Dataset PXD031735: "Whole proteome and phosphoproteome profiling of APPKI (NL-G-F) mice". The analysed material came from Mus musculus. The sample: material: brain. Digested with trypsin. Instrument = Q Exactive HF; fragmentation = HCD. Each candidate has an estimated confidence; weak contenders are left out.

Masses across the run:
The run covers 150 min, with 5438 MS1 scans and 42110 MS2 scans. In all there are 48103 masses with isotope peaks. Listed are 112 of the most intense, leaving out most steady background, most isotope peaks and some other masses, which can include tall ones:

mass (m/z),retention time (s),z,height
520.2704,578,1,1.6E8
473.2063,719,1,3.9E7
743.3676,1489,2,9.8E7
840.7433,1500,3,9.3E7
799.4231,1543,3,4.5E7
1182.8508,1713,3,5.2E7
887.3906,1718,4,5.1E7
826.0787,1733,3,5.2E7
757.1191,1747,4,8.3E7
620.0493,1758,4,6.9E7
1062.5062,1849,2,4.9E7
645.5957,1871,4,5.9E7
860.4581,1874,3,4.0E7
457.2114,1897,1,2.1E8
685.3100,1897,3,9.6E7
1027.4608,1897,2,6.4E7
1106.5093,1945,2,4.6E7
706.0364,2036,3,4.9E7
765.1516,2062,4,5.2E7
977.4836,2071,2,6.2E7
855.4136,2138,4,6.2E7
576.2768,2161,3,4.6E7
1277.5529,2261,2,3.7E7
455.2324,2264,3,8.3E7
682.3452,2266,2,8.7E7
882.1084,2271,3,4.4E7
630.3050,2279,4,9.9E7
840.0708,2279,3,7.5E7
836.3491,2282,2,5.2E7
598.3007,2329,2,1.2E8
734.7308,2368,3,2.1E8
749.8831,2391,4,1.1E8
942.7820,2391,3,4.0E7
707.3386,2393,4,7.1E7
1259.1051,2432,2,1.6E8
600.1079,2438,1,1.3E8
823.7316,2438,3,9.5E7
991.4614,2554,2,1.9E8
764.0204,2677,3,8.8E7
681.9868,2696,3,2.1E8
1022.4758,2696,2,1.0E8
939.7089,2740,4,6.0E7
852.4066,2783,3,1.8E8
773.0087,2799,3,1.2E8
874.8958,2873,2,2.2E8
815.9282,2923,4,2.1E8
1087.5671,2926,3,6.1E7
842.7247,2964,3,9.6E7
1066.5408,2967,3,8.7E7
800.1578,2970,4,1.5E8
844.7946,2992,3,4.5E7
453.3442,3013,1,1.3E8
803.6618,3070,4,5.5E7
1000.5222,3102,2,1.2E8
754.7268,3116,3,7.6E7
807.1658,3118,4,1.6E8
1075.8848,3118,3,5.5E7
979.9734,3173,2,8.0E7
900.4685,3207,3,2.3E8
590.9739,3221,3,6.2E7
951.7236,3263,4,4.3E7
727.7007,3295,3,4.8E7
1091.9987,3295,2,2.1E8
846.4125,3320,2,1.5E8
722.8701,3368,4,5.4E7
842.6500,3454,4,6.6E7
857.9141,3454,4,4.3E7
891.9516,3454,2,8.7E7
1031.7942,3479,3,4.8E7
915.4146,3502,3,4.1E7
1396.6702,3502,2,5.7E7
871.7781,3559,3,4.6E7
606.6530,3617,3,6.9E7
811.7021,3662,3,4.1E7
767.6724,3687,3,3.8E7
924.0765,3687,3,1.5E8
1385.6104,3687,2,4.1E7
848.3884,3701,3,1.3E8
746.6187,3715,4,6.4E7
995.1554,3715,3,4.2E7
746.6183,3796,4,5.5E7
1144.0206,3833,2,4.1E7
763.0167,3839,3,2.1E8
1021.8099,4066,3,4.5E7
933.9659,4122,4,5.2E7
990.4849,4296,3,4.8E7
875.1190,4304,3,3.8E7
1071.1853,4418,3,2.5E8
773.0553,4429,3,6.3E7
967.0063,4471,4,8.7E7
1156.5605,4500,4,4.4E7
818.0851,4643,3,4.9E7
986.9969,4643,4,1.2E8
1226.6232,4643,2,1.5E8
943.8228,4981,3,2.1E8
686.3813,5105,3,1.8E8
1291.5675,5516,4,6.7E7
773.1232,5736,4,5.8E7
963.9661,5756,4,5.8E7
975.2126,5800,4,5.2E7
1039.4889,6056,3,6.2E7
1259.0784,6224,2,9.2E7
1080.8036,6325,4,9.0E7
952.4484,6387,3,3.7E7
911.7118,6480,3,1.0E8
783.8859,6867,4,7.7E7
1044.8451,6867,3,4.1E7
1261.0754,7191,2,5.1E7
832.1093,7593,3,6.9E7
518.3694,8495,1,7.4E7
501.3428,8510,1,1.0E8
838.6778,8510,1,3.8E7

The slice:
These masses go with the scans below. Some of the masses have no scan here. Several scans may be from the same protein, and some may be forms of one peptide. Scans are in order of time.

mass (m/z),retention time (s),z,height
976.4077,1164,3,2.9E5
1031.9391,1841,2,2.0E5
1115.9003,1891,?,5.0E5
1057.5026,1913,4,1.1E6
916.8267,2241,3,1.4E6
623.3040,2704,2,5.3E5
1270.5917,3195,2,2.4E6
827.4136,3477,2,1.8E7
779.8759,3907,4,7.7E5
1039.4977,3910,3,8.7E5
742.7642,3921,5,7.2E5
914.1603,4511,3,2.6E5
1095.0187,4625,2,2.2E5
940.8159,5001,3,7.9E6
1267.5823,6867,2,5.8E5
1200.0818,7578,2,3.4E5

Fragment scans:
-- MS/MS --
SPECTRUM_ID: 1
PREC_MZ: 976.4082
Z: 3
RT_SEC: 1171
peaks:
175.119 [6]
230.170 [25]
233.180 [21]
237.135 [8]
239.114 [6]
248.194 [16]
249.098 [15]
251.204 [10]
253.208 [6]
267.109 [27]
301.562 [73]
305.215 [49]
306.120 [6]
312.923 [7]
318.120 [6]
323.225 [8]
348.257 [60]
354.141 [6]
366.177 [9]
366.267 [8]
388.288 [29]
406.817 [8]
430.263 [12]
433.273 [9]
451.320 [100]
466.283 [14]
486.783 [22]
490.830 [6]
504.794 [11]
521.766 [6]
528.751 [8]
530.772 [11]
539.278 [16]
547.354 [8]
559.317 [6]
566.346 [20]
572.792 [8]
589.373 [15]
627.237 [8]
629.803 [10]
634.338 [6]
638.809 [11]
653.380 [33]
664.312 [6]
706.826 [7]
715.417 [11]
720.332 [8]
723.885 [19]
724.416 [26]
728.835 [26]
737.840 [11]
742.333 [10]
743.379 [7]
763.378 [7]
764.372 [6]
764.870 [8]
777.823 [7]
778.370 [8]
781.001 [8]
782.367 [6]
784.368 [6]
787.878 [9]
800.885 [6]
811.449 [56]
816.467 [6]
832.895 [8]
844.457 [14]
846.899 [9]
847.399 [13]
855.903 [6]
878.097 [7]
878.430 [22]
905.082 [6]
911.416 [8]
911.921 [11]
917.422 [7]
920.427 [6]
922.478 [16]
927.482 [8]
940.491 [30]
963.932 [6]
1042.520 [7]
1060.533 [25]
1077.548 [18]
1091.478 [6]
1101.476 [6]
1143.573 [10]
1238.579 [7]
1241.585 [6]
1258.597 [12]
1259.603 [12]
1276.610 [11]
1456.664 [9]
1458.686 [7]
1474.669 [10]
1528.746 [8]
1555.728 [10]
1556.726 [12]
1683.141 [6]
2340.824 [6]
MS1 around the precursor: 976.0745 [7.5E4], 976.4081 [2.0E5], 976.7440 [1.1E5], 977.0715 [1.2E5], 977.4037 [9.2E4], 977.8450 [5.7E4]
Call: unknown

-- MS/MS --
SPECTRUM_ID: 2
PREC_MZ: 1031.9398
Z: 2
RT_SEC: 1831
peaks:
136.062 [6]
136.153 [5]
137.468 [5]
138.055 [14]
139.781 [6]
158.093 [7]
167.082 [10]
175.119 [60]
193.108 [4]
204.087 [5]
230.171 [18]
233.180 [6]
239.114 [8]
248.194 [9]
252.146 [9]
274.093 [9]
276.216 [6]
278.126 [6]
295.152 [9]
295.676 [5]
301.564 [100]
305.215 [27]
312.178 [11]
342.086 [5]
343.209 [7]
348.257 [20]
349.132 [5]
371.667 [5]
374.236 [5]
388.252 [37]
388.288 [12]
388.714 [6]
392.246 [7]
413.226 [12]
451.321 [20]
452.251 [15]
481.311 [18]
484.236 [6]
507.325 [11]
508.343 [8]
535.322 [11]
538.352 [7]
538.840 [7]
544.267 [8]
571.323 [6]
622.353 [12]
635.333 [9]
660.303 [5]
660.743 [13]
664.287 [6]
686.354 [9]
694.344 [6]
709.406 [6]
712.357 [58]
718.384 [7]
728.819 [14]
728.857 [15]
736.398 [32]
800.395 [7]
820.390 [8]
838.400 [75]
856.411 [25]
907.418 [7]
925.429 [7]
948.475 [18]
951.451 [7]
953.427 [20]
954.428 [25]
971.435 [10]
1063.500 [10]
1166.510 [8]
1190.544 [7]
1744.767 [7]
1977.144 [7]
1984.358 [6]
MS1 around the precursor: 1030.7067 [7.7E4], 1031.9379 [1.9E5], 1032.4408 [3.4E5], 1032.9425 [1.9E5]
Call: (+304.21)-M(+15.99)FSNPDN(+0.98)GS(+79.97)PAMTHR
Match confidence: highly likely
Close rivals: nothing close
Protein: Anion exchange protein (Slc4a4, E9Q8N8)
Assigned peaks: y1-NH3+ (158.093), y1+ (175.119), y2-NH3+ (295.152), whole tag (305.215), y2+ (312.178), y3+ (413.226), b1+ (452.251), b2-CH4SO+ (535.322), y4+ (544.267), a2+ (571.323), b3-CH4SO+ (622.353), b3+ (686.354), y6-H2O+ (694.344), y6+ (712.357), b4-CH4SO+ (736.398), b4+ (800.395), y8-H3PO4+ (838.400), b6-CH4SO+ (948.475), y9-H3PO4+ (953.427), b7-CH4SO+ (1063.500), b8-H2O+ (1166.510)

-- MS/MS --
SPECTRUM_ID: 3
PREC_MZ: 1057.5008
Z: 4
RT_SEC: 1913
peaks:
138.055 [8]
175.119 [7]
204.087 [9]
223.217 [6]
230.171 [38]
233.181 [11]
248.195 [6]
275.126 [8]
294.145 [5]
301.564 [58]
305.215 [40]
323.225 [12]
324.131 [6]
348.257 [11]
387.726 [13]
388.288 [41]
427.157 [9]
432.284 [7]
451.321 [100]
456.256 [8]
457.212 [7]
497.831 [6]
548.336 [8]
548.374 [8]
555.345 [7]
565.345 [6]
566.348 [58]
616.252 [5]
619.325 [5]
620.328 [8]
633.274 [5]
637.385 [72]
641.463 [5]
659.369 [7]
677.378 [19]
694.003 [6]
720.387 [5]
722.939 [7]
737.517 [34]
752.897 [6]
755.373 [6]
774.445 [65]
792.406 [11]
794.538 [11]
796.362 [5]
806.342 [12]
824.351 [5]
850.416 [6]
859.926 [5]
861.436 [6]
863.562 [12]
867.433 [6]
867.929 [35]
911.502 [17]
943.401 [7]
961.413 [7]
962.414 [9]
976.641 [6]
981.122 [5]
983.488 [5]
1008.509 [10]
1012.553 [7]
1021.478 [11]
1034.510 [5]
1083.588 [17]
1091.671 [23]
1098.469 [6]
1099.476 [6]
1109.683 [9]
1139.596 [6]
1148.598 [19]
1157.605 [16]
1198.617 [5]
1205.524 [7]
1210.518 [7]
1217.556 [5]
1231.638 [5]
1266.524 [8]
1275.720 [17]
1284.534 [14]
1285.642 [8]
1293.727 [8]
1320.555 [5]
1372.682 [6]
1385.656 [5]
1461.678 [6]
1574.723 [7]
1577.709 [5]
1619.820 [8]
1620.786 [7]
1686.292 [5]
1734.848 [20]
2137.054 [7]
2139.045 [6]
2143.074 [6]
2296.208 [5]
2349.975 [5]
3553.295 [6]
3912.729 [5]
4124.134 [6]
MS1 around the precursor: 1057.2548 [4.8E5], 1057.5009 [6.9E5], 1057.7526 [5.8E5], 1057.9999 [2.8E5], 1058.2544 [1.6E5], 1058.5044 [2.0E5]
Call: (+304.21)-K(+304.21)GSLDS(+79.97)DNDDEK(+304.21)DPQHS(+79.97)SN(+0.98)ATHHADK(+304.21) isolated at M+1
Match confidence: highly likely
Close rivals: nothing close
Protein: Anion exchange protein (Slc4a4, E9Q8N8)
Assigned peaks: int(HH) (275.126), whole tag (305.215), int(HAD) (324.131), y4++ (387.726), b3-H2O++ (432.284), y1+ (451.321), y5++ (456.256), b4++ (497.831), y2-H2O+ (548.336), b5++ (555.345), y2+ (566.348), y3+ (637.385), int(DEK(+304.21)-H2O) (659.369), int(DEK(+304.21)) (677.378), b1+ (737.517), y4+ (774.445), int(DDEK(+304.21)) (792.406), b2+ (794.538), b3-H2O+ (863.562), y5+ (911.502), b4-H2O+ (976.641), b17+++ (981.122), y6+ (1012.553), y7+ (1083.588), b5-H2O+ (1091.671), b5+ (1109.683), b13-H3PO4++ (1157.605), y8+ (1198.617), y9+ (1285.642), b7-H3PO4+ (1293.727), b9+ (1620.786)

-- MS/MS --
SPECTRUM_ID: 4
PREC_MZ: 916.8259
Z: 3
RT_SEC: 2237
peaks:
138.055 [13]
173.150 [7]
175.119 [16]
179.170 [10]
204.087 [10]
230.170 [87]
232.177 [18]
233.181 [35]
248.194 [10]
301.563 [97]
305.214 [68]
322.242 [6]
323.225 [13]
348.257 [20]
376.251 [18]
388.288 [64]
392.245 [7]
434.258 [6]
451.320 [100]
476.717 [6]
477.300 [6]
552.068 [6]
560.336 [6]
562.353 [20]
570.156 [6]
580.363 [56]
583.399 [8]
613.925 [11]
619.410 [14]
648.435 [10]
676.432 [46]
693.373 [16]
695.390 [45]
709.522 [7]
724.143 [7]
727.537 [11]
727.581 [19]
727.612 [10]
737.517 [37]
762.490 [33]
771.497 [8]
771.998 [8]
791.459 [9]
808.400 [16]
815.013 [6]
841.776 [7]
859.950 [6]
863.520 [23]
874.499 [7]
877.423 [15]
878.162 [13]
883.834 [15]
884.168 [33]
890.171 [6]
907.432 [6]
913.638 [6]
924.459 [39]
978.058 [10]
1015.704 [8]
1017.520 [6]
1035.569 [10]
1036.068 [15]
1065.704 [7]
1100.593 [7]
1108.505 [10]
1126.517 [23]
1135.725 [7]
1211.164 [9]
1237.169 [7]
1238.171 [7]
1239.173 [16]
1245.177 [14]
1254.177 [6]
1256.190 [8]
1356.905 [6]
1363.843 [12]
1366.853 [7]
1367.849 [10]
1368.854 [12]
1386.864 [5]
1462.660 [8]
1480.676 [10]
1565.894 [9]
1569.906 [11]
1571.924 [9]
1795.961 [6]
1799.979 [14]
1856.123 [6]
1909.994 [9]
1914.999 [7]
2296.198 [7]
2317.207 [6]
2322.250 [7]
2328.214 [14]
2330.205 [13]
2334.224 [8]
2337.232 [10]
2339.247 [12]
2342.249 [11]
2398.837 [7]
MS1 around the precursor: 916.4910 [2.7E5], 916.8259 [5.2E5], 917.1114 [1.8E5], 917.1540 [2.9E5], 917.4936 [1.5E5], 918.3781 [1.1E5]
Call: (+304.21)-K(+304.21)K(+304.21)GS(+79.97)LDSDNDDEK(+304.21) isolated at M+1
Match confidence: almost certain
Close rivals: nothing close
Protein: Anion exchange protein (Slc4a4, E9Q8N8)
Assigned peaks: whole tag (305.214), y1+ (451.320), y2-H2O+ (562.353), y2+ (580.363), b3++ (613.925), b4-H3PO4++ (648.435), y3+ (695.390), a1+ (709.522), b1+ (737.517), b6-H3PO4++ (762.490), b8-H3PO4++ (863.520), p-H3PO4+++ (883.834), p-H3PO4+++ 13C (884.168), y5-NH3+ (907.432), y5+ (924.459), b10-H3PO4++ (978.058), b11-H3PO4++ (1035.569), b11-H3PO4++ 13C (1036.068), y7-H2O+ (1108.505), y7+ (1126.517), y11-H3PO4+ (1480.676)

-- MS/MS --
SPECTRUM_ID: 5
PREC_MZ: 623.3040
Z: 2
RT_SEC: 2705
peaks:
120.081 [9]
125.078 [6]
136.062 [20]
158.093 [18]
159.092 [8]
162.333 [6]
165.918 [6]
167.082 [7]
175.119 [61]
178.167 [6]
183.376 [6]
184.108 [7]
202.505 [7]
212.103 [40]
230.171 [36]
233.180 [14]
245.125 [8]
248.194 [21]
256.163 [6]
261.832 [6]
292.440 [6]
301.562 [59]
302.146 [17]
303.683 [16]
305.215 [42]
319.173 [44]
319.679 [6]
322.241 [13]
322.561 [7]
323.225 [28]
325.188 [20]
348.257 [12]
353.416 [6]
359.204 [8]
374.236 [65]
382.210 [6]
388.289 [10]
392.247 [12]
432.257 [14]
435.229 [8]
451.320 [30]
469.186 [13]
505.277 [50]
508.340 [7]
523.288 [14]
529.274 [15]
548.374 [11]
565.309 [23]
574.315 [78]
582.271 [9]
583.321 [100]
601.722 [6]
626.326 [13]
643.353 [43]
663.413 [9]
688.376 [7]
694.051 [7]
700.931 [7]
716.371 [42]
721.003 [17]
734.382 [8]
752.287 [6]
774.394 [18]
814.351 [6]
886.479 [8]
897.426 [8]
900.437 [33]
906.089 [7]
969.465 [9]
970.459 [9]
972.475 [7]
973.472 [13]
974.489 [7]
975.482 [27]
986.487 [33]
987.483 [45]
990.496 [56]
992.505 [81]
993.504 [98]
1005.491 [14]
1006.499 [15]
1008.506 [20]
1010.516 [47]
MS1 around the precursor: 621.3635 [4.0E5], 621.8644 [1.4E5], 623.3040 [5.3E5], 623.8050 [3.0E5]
Call: (+304.21)-S(+79.97)MPNLGSR
Match confidence: almost certain
Close rivals: nothing close
Protein: Adhesion G protein-coupled receptor L3 (Adgrl3, Q80TS3)
Assigned peaks: y1-NH3+ (158.093), y1+ (175.119), y2-NH3+ (245.125), y3-NH3+ (302.146), whole tag (305.215), y3+ (319.173), int(PNL) (325.188), int(PNLG) (382.210), y4+ (432.257), b2-H3PO4+ (505.277), y5-NH3+ (529.274), p-H3PO4++ (574.315), y6-NH3+ (626.326), y6+ (643.353), b4-H3PO4+ (716.371), y7+ (774.394), b4+ (814.351), b6-H3PO4+ (886.479)

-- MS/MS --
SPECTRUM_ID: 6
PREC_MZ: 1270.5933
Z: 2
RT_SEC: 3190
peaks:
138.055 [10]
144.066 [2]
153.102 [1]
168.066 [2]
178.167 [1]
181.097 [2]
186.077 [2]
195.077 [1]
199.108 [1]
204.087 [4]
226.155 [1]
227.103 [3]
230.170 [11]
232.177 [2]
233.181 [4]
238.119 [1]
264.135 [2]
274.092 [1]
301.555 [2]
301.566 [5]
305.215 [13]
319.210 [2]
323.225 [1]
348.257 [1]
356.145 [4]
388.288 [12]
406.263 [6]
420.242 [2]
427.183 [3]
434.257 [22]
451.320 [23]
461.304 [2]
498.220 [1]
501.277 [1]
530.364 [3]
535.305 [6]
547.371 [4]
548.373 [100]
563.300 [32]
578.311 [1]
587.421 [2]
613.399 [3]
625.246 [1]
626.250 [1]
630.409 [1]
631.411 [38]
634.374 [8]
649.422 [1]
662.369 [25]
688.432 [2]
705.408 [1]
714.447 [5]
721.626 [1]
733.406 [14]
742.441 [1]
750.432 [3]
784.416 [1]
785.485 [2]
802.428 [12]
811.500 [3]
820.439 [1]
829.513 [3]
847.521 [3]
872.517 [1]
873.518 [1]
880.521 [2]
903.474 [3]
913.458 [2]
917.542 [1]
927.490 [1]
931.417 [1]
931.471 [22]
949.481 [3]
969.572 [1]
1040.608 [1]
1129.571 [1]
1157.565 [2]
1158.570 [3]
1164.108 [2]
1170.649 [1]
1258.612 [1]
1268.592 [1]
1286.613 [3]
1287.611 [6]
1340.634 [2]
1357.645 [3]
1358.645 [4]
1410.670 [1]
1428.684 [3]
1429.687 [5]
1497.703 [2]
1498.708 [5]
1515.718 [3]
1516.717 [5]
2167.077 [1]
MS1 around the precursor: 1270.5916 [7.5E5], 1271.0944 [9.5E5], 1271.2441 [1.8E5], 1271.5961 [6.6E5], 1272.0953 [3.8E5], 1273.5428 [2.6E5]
Call: (+304.21)-EEVASEPEEAAS(+79.97)PTT(+79.97)PK(+304.21)
Match confidence: more likely than not
Close rivals: (+304.21)-EEVASEPEEAAS(+79.97)PT(+79.97)TPK(+304.21), less likely
Protein: Nucleolar protein 56 (Nop56, Q9D6Z1)
Assigned peaks (best match): int(PT-H2O) (181.097), int(PT) (199.108), int(EP) (227.103), whole tag (305.215), int(EPE) (356.145), a1+ (406.263), int(PEEA) (427.183), b1+ (434.257), y1+ (451.320), int(PEEAA) (498.220), y2-H2O+ (530.364), a2+ (535.305), y2+ (548.373), b2+ (563.300), y3-H3PO4+ (631.411), a3+ (634.374), b3+ (662.369), a4+ (705.408), b4+ (733.406), b5-H2O+ (802.428), b5+ (820.439), y5-H3PO4+ (829.513), y5+ (927.490), b6-H2O+ (931.471), b6+ (949.481), b8-H2O+ (1157.565), b8-H2O+ 13C (1158.570), b9-H2O+ (1286.613), b10-H2O+ (1357.645), b10-H2O+ 13C (1358.645), b11-H2O+ (1428.684), b11-H2O+ 13C (1429.687), b12-H3PO4+ (1515.718), b12-H3PO4+ 13C (1516.717)

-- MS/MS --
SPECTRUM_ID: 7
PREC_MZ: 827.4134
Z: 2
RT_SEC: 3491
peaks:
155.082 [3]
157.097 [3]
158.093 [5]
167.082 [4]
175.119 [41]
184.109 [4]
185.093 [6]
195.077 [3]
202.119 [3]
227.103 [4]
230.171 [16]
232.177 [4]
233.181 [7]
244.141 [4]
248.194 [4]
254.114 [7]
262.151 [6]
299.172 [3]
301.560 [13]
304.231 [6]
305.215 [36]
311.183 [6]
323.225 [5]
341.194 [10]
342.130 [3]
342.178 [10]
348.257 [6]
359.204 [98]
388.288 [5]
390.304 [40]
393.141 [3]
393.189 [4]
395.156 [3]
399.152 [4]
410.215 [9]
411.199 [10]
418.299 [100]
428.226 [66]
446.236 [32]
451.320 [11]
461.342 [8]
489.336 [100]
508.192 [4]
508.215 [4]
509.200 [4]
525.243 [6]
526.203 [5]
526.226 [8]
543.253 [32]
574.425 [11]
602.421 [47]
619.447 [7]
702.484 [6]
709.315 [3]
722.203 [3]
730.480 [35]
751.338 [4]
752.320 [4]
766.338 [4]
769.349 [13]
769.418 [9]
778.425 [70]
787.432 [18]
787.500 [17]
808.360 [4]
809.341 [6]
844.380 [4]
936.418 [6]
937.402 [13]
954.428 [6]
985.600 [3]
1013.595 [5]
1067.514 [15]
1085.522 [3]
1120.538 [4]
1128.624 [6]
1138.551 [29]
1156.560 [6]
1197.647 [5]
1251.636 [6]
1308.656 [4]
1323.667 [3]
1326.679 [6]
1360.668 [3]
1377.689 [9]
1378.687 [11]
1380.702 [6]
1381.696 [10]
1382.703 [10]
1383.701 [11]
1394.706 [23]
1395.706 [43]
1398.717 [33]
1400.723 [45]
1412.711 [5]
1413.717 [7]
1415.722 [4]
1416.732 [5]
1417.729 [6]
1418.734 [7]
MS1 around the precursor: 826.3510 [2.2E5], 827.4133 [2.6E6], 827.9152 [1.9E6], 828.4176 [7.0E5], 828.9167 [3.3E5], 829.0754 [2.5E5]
Call: (+304.21)-LAIQGPEDS(+79.97)PSR
Match confidence: almost certain
Close rivals: nothing close
Protein: Myeloid leukemia factor 2 (Mlf2, Q99KX1)
Assigned peaks: int(GP) (155.082), int(PS-CO) (157.097), y1-NH3+ (158.093), int(PS-H2O) (167.082), y1+ (175.119), int(PS) (185.093), int(PE) (227.103), y2-H2O+ (244.141), y2+ (262.151), int(IQG) (299.172), whole tag (305.215), y3-H2O+ (341.194), int(PED) (342.130), y3-NH3+ (342.178), y3+ (359.204), a1+ (390.304), int(GPED) (399.152), b1+ (418.299), y4-H3PO4+ (428.226), a2+ (461.342), b2+ (489.336), y4-H2O+ (508.192), y4+ (526.203), y5-H3PO4+ (543.253), a3+ (574.425), b3+ (602.421), a4+ (702.484), b4+ (730.480), y7-H3PO4+ (769.349), p-H3PO4++ (778.425), b5+ (787.500), y9-H3PO4+ (954.428), a7+ (985.600), b7+ (1013.595), y10-H3PO4+ (1067.514), b8+ (1128.624), y11-H3PO4+ (1138.551), b9-H3PO4+ (1197.647)

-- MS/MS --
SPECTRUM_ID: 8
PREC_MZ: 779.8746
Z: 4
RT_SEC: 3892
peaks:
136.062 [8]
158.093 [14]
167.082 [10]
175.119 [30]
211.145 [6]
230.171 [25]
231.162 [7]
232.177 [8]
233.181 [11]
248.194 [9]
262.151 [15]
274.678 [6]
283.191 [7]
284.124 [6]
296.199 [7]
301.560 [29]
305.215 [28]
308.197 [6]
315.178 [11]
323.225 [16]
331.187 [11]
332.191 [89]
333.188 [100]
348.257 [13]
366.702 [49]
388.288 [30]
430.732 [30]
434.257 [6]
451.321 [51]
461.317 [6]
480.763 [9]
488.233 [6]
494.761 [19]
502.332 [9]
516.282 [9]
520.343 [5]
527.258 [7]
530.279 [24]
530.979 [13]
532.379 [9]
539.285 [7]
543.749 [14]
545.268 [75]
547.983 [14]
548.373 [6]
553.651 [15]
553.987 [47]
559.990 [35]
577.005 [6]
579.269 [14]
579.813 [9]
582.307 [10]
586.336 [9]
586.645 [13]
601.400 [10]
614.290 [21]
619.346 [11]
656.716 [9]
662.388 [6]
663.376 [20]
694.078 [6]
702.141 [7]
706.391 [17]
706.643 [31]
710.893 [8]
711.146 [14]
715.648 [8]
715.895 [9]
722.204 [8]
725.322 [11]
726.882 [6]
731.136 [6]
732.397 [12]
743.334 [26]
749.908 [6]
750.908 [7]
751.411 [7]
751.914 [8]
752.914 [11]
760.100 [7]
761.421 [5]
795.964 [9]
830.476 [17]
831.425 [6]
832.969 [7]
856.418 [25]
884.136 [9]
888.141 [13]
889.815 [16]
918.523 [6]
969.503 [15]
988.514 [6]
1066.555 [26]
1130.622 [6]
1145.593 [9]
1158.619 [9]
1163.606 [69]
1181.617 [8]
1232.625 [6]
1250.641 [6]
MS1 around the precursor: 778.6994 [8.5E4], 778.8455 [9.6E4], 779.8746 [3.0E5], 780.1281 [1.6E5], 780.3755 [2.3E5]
Call: (+304.21)-RSDS(+79.97)QQAVK(+304.21)S(+79.97)PPLLES(+79.97)PDASR
Match confidence: highly likely
Close rivals: nothing close
Protein: Sorting nexin-17 (Snx17, Q8BVL3)
Assigned peaks: y1-NH3+ (158.093), y1+ (175.119), int(PL) (211.145), b1++ (231.162), y2+ (262.151), b2++ (274.678), int(PDA) (284.124), whole tag (305.215), int(PPL) (308.197), y3-H2O+ (315.178), b3++ (332.191), y3+ (333.188), b4-H3PO4++ (366.702), b5-H3PO4++ (430.732), b1+ (461.317), b6-H3PO4++ (494.761), y5-H2O+ (527.258), b7-H3PO4++ (530.279), int(VK(+304.21)) (532.379), b6++ (543.749), y5+ (545.268), b7++ (579.269), b8-H3PO4++ (579.813), y11-H3PO4++ (582.307), y6-H3PO4+ (614.290), b3+ (663.376), b4-H3PO4+ (732.397), y7-H3PO4+ (743.334), b9-H3PO4++ (795.964), y8-H3PO4+ (856.418), y9-H3PO4+ (969.503), b6-H3PO4+ (988.514), y10-H3PO4+ (1066.555), b8-H3PO4+ (1158.619), y11-H3PO4+ (1163.606)

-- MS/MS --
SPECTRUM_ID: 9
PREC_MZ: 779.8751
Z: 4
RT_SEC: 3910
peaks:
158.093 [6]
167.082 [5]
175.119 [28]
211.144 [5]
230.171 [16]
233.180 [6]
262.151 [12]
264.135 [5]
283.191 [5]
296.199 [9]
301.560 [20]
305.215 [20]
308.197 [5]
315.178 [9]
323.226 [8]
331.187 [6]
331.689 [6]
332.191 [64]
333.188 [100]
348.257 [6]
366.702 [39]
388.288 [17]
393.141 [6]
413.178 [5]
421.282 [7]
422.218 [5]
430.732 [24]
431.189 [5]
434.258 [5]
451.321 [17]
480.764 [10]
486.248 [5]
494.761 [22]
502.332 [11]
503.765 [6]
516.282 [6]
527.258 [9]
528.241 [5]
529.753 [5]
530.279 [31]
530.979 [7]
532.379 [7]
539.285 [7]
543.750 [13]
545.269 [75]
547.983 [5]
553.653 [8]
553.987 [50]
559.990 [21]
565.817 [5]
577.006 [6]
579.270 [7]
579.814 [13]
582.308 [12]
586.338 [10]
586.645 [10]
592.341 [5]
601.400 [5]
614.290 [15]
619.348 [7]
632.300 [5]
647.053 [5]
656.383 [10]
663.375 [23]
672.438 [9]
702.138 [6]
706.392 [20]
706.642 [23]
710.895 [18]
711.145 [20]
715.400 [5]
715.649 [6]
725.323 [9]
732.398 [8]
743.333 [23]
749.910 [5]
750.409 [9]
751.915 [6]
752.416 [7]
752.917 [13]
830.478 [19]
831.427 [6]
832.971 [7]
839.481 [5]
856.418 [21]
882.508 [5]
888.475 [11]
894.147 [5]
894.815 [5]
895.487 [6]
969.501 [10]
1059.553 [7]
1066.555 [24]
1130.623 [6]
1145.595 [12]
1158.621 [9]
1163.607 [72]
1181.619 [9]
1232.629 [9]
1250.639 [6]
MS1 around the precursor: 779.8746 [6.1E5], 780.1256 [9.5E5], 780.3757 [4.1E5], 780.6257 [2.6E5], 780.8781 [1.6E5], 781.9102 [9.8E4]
Same neutral mass and time as scan 8, whose b3+, b3++, b6++, b7++, y2+, y3+ and y5+ are here too. So it is probably the same peptide, although on its own this scan gives no match.
Call: no reliable match

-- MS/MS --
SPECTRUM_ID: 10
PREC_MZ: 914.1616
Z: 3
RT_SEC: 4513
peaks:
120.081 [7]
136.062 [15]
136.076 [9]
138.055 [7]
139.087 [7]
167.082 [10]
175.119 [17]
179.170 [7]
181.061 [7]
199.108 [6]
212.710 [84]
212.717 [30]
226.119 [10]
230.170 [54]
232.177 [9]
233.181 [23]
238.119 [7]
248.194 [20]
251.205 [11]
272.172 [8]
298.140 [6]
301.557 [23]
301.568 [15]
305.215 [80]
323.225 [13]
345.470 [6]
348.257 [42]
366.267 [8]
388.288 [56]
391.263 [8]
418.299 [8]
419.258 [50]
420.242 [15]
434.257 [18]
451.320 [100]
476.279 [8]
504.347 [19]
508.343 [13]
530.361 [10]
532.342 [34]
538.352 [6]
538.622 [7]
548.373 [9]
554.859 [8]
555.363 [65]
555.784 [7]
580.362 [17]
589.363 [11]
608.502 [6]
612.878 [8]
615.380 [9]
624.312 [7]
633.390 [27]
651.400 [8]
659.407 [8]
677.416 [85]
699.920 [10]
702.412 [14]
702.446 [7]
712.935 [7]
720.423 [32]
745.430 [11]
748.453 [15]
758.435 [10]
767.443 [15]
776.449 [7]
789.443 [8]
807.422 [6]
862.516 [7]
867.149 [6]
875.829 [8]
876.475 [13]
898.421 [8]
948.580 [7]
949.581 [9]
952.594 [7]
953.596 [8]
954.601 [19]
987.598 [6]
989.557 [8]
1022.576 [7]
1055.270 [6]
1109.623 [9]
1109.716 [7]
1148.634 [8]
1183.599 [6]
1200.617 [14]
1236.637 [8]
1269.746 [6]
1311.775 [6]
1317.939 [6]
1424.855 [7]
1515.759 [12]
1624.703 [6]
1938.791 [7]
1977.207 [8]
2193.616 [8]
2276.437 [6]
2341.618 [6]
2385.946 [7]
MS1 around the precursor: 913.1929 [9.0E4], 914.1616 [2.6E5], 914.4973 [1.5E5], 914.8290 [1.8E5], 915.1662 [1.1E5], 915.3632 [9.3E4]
Call: (+304.21)-NLTSSS(+79.97)LNDISDK(+304.21)PEK(+304.21)
Match confidence: about even
Close rivals: (+304.21)-NLTSS(+79.97)SLNDISDK(+304.21)PEK(+304.21), about even
Protein: Anion exchange protein (Slc4a4, E9Q8N8)
Assigned peaks (best match): whole tag (305.215), a1+ (391.263), b1+ (419.258), y1+ (451.320), a2+ (504.347), b2+ (532.342), y4++ (555.363), y2+ (580.362), y5++ (612.878), b3-H2O+ (615.380), b3+ (633.390), y3-H2O+ (659.407), y3+ (677.416), b4-H2O+ (702.412), y7++ (712.935), b4+ (720.423), int(ISDK(+304.21)) (748.453), b5-H2O+ (789.443), b6-H3PO4+ (876.475), b7-H3PO4+ (989.557), y4+ (1109.716), y6+ (1311.775), y7+ (1424.855)

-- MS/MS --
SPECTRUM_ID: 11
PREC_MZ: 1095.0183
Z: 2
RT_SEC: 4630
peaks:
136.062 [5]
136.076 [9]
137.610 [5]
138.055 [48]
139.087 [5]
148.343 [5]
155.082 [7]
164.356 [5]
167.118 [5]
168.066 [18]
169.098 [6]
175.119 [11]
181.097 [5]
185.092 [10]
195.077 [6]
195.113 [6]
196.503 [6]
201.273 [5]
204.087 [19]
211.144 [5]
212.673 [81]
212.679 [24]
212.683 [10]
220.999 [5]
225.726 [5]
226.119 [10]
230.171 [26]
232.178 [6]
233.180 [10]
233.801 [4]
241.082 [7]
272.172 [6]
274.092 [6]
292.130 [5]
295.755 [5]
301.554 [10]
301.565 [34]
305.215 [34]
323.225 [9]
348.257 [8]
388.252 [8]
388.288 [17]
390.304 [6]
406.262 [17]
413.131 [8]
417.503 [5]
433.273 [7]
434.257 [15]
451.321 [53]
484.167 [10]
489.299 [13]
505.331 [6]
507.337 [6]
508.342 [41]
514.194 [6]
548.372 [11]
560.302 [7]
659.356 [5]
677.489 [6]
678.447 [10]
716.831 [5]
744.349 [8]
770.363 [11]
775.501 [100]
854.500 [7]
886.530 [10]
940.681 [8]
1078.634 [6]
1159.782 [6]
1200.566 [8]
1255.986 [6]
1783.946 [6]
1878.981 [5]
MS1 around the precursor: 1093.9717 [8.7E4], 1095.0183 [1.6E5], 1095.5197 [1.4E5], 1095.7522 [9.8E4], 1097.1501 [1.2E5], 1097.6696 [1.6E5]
Call: (+304.21)-TT(+79.97)DS(+79.97)DTSIEPGLGK(+304.21)
Match confidence: less likely
Close rivals: (+304.21)-TTDS(+79.97)DT(+79.97)SIEPGLGK(+304.21), less likely; (+304.21)-TT(+79.97)DSDT(+79.97)SIEPGLGK(+304.21), less likely; (+304.21)-TTDS(+79.97)DTS(+79.97)IEPGLGK(+304.21), less likely
Protein: Histamine H1 receptor (Hrh1, P70174), if the peptide is right
Assigned peaks (best match): whole tag (305.215), b1+ (406.262), y1+ (451.321), b2-H3PO4+ (489.299), y2+ (508.342), y4+ (678.447), y5+ (775.501), y6-H2O+ (886.530)

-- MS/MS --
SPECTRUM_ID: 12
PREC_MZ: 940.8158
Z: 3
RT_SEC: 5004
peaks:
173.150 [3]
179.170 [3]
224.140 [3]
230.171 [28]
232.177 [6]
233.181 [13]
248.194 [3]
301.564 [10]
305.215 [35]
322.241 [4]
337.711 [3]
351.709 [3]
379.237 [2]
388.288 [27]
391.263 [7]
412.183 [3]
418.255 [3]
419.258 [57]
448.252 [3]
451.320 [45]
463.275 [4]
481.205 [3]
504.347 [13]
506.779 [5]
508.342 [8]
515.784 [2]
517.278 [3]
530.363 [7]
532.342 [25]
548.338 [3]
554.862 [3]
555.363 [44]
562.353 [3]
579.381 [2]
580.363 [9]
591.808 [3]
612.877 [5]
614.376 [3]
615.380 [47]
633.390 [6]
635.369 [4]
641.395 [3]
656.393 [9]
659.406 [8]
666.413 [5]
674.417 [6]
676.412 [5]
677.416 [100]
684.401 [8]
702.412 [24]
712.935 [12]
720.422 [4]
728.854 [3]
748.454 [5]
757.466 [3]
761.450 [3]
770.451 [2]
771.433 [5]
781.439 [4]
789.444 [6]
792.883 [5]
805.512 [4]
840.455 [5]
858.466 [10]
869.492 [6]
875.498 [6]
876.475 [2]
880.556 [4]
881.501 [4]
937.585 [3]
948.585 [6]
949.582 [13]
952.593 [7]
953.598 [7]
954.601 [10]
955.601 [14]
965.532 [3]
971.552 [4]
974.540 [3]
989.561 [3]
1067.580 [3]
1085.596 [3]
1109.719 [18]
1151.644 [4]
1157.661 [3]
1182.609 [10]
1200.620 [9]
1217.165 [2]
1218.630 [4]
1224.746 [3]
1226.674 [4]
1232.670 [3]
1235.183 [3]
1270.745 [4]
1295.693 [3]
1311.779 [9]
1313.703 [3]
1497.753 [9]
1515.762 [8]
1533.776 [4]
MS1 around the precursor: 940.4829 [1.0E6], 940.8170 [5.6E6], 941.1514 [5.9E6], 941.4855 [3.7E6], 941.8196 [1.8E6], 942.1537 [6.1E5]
Call: (+304.21)-NLTSS(+79.97)S(+79.97)LNDISDK(+304.21)PEK(+304.21)
Match confidence: more likely than not
Close rivals: (+304.21)-NLTS(+79.97)SS(+79.97)LNDISDK(+304.21)PEK(+304.21), less likely; (+304.21)-NLTSS(+79.97)SLNDIS(+79.97)DK(+304.21)PEK(+304.21), less likely
Protein: Anion exchange protein (Slc4a4, E9Q8N8)
Assigned peaks (best match): whole tag (305.215), a1+ (391.263), b1+ (419.258), y1+ (451.320), a2+ (504.347), int(K(+304.21)P) (530.363), b2+ (532.342), int(DK(+304.21)) (548.338), y4++ (555.363), y2-H2O+ (562.353), y2+ (580.363), y5++ (612.877), b3-H2O+ (615.380), b3+ (633.390), int(SDK(+304.21)) (635.369), y6++ (656.393), y3-H2O+ (659.406), y3+ (677.416), b4-H2O+ (702.412), y7++ (712.935), b4+ (720.422), int(ISDK(+304.21)) (748.454), y8-H2O++ (761.450), y8++ (770.451), b5-H3PO4+ (789.444), y10-NH3++ (875.498), y4+ (1109.719), y5+ (1224.746), y6+ (1311.779)

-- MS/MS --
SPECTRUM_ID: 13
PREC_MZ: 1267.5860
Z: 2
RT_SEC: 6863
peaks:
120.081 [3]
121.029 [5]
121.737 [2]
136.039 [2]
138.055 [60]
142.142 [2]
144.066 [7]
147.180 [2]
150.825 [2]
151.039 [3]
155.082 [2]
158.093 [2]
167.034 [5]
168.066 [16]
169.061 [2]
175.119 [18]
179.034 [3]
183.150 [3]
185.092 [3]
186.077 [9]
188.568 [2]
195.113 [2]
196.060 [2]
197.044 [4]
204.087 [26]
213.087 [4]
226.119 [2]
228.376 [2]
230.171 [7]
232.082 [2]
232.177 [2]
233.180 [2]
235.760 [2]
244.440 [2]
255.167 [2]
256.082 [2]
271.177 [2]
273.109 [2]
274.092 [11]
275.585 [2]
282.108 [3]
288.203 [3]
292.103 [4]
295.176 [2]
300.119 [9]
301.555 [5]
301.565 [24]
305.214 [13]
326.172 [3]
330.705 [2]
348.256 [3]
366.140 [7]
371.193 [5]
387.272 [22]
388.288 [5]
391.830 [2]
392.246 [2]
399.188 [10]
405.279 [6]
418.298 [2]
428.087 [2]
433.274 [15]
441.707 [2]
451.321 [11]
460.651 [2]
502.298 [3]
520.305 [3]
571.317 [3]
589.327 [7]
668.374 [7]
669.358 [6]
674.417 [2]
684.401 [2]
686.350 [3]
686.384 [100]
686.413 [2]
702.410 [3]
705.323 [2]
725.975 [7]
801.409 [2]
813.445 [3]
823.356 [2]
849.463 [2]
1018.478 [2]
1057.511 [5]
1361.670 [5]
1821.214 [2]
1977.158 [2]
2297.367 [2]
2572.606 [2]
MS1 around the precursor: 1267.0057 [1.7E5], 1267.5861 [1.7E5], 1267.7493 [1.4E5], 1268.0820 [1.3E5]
Call: (+304.21)-QSS(+79.97)IEEDFGEQVDPSDVIR
Match confidence: highly likely
Close rivals: nothing close
Protein: RIMS-binding protein 2 (Rimbp2, A0A571BDA2)
Assigned peaks: imm(F) (120.081), y1-NH3+ (158.093), y1+ (175.119), y2-NH3+ (271.177), int(DPS-H2O) (282.108), y2+ (288.203), int(DPS) (300.119), whole tag (305.214), y3+ (387.272), int(VDPS) (399.188), a1+ (405.279), b1+ (433.274), y4+ (502.298), b2+ (520.305), y5-H2O+ (571.317), y5+ (589.327), y6-H2O+ (668.374), y6-NH3+ (669.358), y6+ (686.384), b4-H3PO4+ (702.410), y7+ (801.409), y12+ (1361.670)

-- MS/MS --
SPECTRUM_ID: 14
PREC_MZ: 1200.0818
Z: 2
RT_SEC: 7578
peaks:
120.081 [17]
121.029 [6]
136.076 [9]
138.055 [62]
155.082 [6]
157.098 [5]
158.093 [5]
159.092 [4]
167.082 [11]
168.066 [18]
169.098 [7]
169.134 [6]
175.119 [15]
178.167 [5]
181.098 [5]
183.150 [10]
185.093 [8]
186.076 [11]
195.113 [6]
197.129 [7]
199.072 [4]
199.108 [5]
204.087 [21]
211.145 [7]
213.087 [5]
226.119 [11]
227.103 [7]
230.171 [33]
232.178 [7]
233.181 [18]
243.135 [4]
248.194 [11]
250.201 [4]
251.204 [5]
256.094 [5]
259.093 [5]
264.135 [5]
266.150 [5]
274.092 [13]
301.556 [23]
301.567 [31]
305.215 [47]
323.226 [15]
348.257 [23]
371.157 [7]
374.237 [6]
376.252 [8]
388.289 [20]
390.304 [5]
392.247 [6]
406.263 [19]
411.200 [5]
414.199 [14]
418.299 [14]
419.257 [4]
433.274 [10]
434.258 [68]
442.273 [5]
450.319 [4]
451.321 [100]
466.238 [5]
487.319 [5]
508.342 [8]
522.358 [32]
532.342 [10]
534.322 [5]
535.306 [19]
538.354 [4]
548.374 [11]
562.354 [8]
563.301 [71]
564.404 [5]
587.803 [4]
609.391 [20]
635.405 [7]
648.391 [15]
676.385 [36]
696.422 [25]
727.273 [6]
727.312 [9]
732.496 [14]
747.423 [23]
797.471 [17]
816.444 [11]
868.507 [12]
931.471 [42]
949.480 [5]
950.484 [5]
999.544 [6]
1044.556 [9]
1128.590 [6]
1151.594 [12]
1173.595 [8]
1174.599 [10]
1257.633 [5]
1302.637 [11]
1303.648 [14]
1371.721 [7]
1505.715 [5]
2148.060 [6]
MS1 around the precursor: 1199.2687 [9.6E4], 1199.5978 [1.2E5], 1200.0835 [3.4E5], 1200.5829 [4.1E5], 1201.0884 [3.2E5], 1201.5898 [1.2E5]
Call: (+304.21)-EELAS(+79.97)DLEEMATSSAK(+304.21)
Match confidence: almost certain
Close rivals: nothing close
Protein: Nucleolar protein 56 (Nop56, Q9D6Z1)
Assigned peaks: int(EL) (243.135), int(EE) (259.093), whole tag (305.215), a1+ (406.263), b1+ (434.258), y1+ (451.321), y2+ (522.358), a2+ (535.306), b2+ (563.301), y3+ (609.391), a3+ (648.391), b3+ (676.385), y4+ (696.422), b4+ (747.423), y5+ (797.471), b5-H3PO4+ (816.444), y6+ (868.507), b6-H3PO4+ (931.471), y7+ (999.544), b7-H3PO4+ (1044.556), y8+ (1128.590), b8-H3PO4+ (1173.595), b8-H3PO4+ 13C (1174.599), y9+ (1257.633), b9-H3PO4+ (1302.637), b9-H3PO4+ 13C (1303.648)

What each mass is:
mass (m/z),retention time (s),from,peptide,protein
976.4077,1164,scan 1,unknown,-
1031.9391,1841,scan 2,(+304.21)-M(+15.99)FSNPDN(+0.98)GS(+79.97)PAMTHR,Slc4a4
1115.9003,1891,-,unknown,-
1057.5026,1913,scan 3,(+304.21)-K(+304.21)GSLDS(+79.97)DNDDEK(+304.21)DPQHS(+79.97)SN(+0.98)ATHHADK(+304.21) isolated at M+1,Slc4a4
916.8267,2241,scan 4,(+304.21)-K(+304.21)K(+304.21)GS(+79.97)LDSDNDDEK(+304.21) isolated at M+1,Slc4a4
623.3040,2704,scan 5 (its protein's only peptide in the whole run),(+304.21)-S(+79.97)MPNLGSR,Adgrl3 (rests on one peptide)
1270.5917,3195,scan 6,(+304.21)-EEVASEPEEAAS(+79.97)PTT(+79.97)PK(+304.21) (site uncertain),Nop56
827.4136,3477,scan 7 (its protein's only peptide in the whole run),(+304.21)-LAIQGPEDS(+79.97)PSR,Mlf2 (rests on one peptide)
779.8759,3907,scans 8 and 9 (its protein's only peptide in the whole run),(+304.21)-RSDS(+79.97)QQAVK(+304.21)S(+79.97)PPLLES(+79.97)PDASR,Snx17 (rests on one peptide)
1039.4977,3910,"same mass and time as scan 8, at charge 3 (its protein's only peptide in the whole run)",(+304.21)-RSDS(+79.97)QQAVK(+304.21)S(+79.97)PPLLES(+79.97)PDASR,Snx17 (rests on one peptide)
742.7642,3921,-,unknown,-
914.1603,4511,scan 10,(+304.21)-NLTSSS(+79.97)LNDISDK(+304.21)PEK(+304.21) (site uncertain),Slc4a4
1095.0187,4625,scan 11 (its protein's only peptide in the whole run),(+304.21)-TT(+79.97)DS(+79.97)DTSIEPGLGK(+304.21) (only a guess),"Hrh1, if the peptide is right (rests on one peptide)"
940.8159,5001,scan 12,(+304.21)-NLTSS(+79.97)S(+79.97)LNDISDK(+304.21)PEK(+304.21) (site uncertain),Slc4a4
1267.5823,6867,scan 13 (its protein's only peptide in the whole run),(+304.21)-QSS(+79.97)IEEDFGEQVDPSDVIR,Rimbp2 (rests on one peptide)
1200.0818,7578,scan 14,(+304.21)-EELAS(+79.97)DLEEMATSSAK(+304.21),Nop56

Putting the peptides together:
- Scans 2, 3, 4, 10 and 12: 4 peptides of Anion exchange protein (Slc4a4, E9Q8N8). These scans cover residues 237-267 and 1023-1049 of its 1094 residues.
- Scans 6 and 14: 2 peptides of Nucleolar protein 56 (Nop56, Q9D6Z1). These scans cover residues 509-524 and 532-548 of its 580 residues.